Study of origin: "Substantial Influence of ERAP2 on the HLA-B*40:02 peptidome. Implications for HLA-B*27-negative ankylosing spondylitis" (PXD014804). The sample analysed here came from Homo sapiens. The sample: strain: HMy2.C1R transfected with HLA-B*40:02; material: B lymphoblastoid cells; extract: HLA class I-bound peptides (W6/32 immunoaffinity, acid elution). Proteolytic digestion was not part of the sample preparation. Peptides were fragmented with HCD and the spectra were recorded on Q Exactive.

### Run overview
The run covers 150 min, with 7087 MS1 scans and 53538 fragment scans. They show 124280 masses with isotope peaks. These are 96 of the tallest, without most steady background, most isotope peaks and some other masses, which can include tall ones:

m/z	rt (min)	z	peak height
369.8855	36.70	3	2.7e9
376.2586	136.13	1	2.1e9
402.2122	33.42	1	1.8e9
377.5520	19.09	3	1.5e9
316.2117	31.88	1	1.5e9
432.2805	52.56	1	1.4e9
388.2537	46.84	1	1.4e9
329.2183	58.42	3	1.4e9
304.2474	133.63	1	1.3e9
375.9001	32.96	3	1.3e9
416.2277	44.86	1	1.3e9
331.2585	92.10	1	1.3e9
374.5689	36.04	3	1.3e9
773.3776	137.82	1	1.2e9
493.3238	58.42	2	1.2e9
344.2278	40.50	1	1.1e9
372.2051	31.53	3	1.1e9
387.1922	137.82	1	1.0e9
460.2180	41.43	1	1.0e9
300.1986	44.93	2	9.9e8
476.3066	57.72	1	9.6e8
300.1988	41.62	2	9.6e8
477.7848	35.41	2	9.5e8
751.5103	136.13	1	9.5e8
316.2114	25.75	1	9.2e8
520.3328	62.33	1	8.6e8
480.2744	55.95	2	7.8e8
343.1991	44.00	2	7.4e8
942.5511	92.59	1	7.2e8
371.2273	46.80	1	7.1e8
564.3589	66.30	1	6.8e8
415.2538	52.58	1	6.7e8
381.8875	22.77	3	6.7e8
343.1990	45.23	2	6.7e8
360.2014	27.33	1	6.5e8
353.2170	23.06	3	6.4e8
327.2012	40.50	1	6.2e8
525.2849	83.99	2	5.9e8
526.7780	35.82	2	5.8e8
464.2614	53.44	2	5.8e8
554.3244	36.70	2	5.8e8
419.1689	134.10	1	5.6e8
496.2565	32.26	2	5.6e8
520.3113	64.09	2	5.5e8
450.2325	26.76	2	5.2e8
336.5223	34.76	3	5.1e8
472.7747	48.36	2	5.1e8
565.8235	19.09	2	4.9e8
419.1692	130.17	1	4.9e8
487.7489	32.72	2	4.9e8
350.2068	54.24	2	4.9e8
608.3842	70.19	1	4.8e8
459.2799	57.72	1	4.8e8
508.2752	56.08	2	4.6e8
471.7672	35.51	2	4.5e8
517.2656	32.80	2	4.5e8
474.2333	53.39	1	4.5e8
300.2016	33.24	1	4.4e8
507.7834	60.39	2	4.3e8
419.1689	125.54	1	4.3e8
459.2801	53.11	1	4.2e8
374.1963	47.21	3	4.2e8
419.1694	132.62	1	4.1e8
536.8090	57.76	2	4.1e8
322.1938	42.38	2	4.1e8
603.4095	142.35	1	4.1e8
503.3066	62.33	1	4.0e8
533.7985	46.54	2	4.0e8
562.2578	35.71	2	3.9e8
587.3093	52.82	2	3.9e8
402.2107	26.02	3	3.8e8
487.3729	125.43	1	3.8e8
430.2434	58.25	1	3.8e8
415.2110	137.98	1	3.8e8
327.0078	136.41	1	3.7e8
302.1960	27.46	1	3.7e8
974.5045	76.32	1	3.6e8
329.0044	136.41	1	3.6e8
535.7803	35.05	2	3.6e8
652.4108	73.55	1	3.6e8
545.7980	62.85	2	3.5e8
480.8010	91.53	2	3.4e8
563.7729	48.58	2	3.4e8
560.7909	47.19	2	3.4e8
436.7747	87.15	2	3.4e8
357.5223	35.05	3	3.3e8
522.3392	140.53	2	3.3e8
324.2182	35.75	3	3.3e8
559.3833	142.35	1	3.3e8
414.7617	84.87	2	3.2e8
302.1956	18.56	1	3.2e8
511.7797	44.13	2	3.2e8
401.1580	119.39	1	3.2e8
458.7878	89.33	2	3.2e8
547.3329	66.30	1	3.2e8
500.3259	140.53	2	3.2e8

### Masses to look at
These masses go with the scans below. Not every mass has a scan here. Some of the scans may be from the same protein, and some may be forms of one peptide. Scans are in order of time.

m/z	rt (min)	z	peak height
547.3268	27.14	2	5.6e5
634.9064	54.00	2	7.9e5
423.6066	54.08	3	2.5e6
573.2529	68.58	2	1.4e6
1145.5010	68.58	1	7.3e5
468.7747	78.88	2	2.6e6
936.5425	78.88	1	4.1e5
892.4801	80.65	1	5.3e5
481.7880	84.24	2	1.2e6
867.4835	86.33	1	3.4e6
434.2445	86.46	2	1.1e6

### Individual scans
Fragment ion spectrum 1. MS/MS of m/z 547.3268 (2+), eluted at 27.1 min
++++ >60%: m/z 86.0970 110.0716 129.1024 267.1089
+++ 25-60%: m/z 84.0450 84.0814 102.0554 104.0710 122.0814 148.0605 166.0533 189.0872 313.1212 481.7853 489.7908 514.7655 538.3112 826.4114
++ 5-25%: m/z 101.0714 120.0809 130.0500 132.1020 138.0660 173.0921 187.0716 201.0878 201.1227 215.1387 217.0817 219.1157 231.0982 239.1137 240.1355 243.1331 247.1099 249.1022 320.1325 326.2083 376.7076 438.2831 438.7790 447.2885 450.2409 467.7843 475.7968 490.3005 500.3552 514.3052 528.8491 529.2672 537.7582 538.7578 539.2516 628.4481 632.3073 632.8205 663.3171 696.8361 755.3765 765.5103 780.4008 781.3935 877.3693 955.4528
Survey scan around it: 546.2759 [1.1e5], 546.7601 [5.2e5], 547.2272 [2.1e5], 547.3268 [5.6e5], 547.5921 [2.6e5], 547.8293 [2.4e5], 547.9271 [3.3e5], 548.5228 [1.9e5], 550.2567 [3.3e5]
Likeliest peptide: AEQHKRVLL
Assignment confidence: 0.99
Source protein: Docking protein 4 (DOK4, Q8TEW6)
Peaks accounted for: 132.10 = y1, 500.36 = y4, 628.45 = y5, 765.51 = y6, 447.29 = y7^2, 201.09 = b2, 481.79 = b8^2, 438.78 = y7-NH3^2, 173.09 = a2, 84.05 = E-H2O immonium, 84.08 = K-NH3 immonium, 86.10 = L/I immonium, 101.07 = Q immonium, 102.06 = E immonium, 110.07 = H immonium
Apparently also in the isolation window: HEASGKAVFM(+15.99)/2 at m/z 546.76, with 166.05 = y1, 267.11 = b2, 313.12 = y2, 755.38 = y7, 780.40 = b8, 826.41 = y8, 955.45 = y9

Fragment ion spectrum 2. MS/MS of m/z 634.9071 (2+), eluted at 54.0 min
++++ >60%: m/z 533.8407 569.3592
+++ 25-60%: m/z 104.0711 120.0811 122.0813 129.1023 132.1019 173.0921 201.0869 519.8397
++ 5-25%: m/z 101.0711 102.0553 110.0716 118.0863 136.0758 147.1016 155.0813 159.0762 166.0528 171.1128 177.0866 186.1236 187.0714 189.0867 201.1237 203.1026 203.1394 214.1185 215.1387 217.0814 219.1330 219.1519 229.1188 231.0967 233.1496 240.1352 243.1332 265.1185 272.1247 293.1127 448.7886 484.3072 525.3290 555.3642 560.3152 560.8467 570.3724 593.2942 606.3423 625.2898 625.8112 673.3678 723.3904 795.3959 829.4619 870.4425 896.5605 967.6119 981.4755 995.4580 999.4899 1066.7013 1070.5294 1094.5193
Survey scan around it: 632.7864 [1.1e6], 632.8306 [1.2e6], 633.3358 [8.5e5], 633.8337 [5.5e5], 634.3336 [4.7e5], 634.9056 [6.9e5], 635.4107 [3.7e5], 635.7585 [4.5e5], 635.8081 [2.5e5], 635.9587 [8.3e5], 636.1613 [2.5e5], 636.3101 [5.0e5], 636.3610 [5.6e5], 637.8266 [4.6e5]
Likeliest peptide: KEKRLLQAVAL
Assignment confidence: 0.90
Source protein: Polypeptide N-acetylgalactosaminyltransferase 10 (GALNT10, Q86SR1)
Peaks accounted for: 132.10 = y1, 203.14 = y2, 896.56 = b7, 448.79 = b7^2, 967.61 = b8, 484.31 = b8^2, 533.84 = b9^2, 569.36 = b10^2, 240.14 = b2-H2O, 525.33 = b9-NH3^2, 560.85 = b10-NH3^2, 101.07 = Q immonium, 102.06 = E immonium
Apparently also in the isolation window: AEAEFYRQVSA/2 at m/z 635.81, with 177.09 = y2, 201.09 = b2, 272.12 = b3, 560.32 = y5, 870.44 = y7, 995.46 = b8, 999.49 = y8, 1070.53 = y9

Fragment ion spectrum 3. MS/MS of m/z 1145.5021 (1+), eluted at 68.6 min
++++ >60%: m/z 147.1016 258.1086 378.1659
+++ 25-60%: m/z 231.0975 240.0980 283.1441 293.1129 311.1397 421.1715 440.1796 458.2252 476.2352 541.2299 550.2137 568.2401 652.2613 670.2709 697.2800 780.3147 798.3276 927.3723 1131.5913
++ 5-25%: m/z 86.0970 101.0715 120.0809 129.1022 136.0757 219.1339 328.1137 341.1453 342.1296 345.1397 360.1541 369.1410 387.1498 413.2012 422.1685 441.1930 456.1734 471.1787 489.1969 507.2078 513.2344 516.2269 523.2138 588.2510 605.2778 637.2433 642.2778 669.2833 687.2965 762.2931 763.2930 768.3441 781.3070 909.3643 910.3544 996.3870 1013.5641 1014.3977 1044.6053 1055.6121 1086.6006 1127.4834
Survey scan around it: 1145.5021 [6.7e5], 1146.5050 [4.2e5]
Likeliest peptide: TEFYEQESI
Assignment confidence: 0.99
Source protein: Transformation/transcription domain-associated protein (TRRAP, Q9Y4A5)
Peaks accounted for: 219.13 = y2, 476.24 = y4, 605.28 = y5, 768.34 = y6, 231.10 = b2, 378.17 = b3, 541.23 = b4, 670.27 = b5, 798.33 = b6, 927.37 = b7, 1014.40 = b8, 458.23 = y4-H2O, 588.25 = y5-NH3, 523.21 = b4-H2O, 652.26 = b5-H2O, 780.31 = b6-H2O, 781.31 = b6-NH3, 909.36 = b7-H2O, 910.35 = b7-NH3, 996.39 = b8-H2O, 513.23 = a4, 642.28 = a5, 1127.48 = parent-H2O, 240.10 = internal EQ-H2O, 258.11 = internal EQ, 283.14 = internal FY-CO, 293.11 = internal YE, 311.14 = internal FY, 345.14 = internal QES, 369.14 = internal EQE-H2O, 387.15 = internal EQE, 421.17 = internal YEQ, 422.17 = internal EFY-H2O, 440.18 = internal EFY, 550.21 = internal YEQE, 568.24 = internal FYEQ, 86.10 = L/I immonium, 101.07 = Q immonium, 120.08 = F immonium, 136.08 = Y immonium

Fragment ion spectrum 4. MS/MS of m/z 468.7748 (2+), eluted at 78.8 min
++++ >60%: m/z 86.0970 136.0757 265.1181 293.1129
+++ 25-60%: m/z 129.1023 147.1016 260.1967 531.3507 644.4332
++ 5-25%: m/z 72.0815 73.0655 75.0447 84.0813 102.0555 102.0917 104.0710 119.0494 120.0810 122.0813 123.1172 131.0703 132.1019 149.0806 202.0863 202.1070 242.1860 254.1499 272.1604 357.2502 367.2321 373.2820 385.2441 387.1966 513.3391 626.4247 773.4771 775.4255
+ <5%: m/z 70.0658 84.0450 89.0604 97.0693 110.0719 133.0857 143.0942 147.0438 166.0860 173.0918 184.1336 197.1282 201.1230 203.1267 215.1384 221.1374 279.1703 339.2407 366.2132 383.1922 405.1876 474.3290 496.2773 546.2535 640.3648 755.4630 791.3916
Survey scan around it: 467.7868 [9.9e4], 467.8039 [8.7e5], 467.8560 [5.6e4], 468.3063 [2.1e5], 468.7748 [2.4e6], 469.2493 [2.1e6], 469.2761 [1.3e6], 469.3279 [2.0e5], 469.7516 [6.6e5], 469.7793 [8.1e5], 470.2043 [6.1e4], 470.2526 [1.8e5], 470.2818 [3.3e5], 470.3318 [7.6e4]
Likeliest peptide: YEIGTIKL
Assignment confidence: 0.99
Source protein: Oxidoreductase NAD-binding domain-containing protein 1 (OXNAD1, Q96HP4)
Peaks accounted for: 132.10 = y1, 260.20 = y2, 373.28 = y3, 474.33 = y4, 531.35 = y5, 644.43 = y6, 773.48 = y7, 293.11 = b2, 242.19 = y2-H2O, 513.34 = y5-H2O, 626.42 = y6-H2O, 755.46 = y7-H2O, 546.25 = b5-H2O, 265.12 = a2, 197.13 = internal TI-H2O, 215.14 = internal TI, 254.15 = internal IGT-H2O, 272.16 = internal IGT, 385.24 = internal IGTI, 84.05 = E-H2O immonium, 84.08 = K-NH3 immonium, 86.10 = L/I immonium, 102.06 = E immonium, 136.08 = Y immonium

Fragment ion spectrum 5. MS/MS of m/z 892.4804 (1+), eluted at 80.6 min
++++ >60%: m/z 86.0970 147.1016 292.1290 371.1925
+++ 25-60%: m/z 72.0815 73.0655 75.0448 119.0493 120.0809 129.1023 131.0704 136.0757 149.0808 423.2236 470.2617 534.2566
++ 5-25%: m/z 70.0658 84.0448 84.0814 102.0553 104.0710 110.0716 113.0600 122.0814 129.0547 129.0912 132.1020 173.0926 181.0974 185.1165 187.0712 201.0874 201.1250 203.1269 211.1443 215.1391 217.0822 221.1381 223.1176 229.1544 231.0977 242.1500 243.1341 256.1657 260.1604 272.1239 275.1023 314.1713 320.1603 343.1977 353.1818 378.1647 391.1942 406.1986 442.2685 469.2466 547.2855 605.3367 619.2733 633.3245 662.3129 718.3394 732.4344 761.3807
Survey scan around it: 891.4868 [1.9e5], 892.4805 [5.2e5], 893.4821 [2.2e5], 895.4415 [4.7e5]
Likeliest peptide: VDVGVYQL
Assignment confidence: 0.99
Source protein: Charged multivesicular body protein 7 (CHMP7, Q8WUX9)
Peaks accounted for: 132.10 = y1, 260.16 = y2, 423.22 = y3, 314.17 = b3, 371.19 = b4, 470.26 = b5, 633.32 = b6, 761.38 = b7, 242.15 = y2-H2O, 353.18 = b4-H2O, 343.20 = a4, 442.27 = a5, 256.17 = internal VGV, 272.12 = internal DVG, 320.16 = internal GVY, 72.08 = V immonium, 84.04 = Q-NH3 immonium, 86.10 = L/I immonium, 136.08 = Y immonium

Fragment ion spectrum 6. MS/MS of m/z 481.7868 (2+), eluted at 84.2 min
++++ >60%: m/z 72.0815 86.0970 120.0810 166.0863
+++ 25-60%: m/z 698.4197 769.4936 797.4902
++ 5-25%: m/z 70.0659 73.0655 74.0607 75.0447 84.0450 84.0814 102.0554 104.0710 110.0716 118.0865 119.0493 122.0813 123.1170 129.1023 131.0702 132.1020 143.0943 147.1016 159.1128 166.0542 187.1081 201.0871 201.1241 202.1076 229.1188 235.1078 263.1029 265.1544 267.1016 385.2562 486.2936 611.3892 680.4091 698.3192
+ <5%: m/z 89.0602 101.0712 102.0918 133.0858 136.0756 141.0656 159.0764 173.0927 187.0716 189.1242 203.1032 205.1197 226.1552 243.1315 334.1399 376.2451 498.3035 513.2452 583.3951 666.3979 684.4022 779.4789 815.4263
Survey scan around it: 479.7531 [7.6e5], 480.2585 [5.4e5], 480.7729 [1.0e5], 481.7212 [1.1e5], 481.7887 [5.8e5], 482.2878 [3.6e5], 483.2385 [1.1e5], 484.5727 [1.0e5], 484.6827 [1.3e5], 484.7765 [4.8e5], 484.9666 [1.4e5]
Likeliest peptide: IDRLISVF
Assignment confidence: 0.85
Source protein: Transformation/transcription domain-associated protein (TRRAP, Q9Y4A5)
Peaks accounted for: 166.09 = y1, 265.15 = y2, 229.12 = b2, 498.30 = b4, 611.39 = b5, 698.42 = b6, 797.49 = b7, 680.41 = b6-H2O, 779.48 = b7-H2O, 201.12 = a2, 583.40 = a5, 769.49 = a7, 159.11 = internal SV-CO, 187.11 = internal SV, 72.08 = V immonium, 86.10 = L/I immonium, 120.08 = F immonium

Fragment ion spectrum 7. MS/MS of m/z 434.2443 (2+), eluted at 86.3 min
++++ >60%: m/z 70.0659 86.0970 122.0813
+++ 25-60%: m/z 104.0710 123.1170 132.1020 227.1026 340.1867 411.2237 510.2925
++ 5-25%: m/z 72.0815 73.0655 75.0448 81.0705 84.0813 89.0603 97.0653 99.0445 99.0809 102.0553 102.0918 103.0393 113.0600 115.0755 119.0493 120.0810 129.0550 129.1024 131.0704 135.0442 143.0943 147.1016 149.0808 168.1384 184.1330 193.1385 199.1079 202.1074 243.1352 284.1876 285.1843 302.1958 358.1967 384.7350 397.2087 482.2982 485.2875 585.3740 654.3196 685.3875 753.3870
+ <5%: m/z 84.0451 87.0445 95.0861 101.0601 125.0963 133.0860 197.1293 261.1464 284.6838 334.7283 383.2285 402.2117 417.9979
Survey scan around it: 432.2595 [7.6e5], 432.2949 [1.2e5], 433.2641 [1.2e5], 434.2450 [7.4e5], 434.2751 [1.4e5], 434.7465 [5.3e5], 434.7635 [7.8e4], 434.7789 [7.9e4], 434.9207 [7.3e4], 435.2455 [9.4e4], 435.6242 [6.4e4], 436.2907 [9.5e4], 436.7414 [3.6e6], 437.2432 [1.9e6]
Likeliest peptide: PEIAVPEL
Assignment confidence: 0.99
Source protein: Ubiquitin-fold modifier-conjugating enzyme 1 (UFC1, Q9Y3C8)
Peaks accounted for: 132.10 = y1, 261.15 = y2, 358.20 = y3, 227.10 = b2, 340.19 = b3, 411.22 = b4, 510.29 = b5, 243.14 = y2-H2O, 199.11 = a2, 383.23 = a4, 482.30 = a5, 197.13 = internal VP, 397.21 = internal AVPE, 70.07 = P immonium, 72.08 = V immonium, 84.05 = E-H2O immonium, 86.10 = L/I immonium, 102.06 = E immonium

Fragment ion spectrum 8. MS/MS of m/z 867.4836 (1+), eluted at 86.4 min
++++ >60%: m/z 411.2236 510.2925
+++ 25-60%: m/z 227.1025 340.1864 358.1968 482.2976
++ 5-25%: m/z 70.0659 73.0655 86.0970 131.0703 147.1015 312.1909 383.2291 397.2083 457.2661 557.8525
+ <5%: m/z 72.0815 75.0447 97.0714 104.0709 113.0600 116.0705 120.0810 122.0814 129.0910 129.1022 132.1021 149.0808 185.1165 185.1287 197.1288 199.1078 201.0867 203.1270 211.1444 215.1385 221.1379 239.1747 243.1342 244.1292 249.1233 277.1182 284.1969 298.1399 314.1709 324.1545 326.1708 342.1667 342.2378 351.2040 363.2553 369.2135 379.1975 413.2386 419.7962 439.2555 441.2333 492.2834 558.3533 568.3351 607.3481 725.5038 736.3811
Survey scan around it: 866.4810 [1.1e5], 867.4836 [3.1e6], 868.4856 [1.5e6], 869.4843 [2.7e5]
Same neutral mass as scan 7, at another charge and at about the same time. The peaks in common include that scan's b2, b3, b4, b5, y1 and y3.
Likeliest peptide: PEIAVPEL
Assignment confidence: 0.99
Source protein: Ubiquitin-fold modifier-conjugating enzyme 1 (UFC1, Q9Y3C8)
Peaks accounted for: 132.10 = y1, 358.20 = y3, 457.27 = y4, 227.10 = b2, 340.19 = b3, 411.22 = b4, 510.29 = b5, 607.35 = b6, 736.38 = b7, 243.13 = y2-H2O, 439.26 = y4-H2O, 492.28 = b5-H2O, 199.11 = a2, 312.19 = a3, 383.23 = a4, 482.30 = a5, 185.13 = internal IA, 197.13 = internal VP, 284.20 = internal IAV, 314.17 = internal EIA, 326.17 = internal VPE, 397.21 = internal AVPE, 413.24 = internal EIAV, 70.07 = P immonium, 72.08 = V immonium, 86.10 = L/I immonium

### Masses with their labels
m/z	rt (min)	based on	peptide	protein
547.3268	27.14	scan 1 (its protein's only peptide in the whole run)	AEQHKRVLL	DOK4 (rests on one peptide)
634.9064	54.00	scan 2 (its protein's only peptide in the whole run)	KEKRLLQAVAL	GALNT10 (rests on one peptide)
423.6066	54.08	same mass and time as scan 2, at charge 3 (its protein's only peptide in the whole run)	KEKRLLQAVAL	GALNT10 (rests on one peptide)
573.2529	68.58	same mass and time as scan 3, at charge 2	TEFYEQESI	TRRAP
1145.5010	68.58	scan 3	TEFYEQESI	TRRAP
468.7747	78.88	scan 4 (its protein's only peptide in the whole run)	YEIGTIKL	OXNAD1 (rests on one peptide)
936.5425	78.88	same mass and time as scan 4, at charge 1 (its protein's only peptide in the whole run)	YEIGTIKL	OXNAD1 (rests on one peptide)
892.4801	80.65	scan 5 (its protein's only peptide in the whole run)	VDVGVYQL	CHMP7 (rests on one peptide)
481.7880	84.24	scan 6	IDRLISVF	TRRAP
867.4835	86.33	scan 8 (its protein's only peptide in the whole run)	PEIAVPEL	UFC1 (rests on one peptide)
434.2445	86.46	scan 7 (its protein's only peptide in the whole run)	PEIAVPEL	UFC1 (rests on one peptide)

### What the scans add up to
- Scans 3 and 6: 2 peptides of Transformation/transcription domain-associated protein (TRRAP, Q9Y4A5). These scans cover residues 2286-2293 and 2729-2737 of its 3859 residues.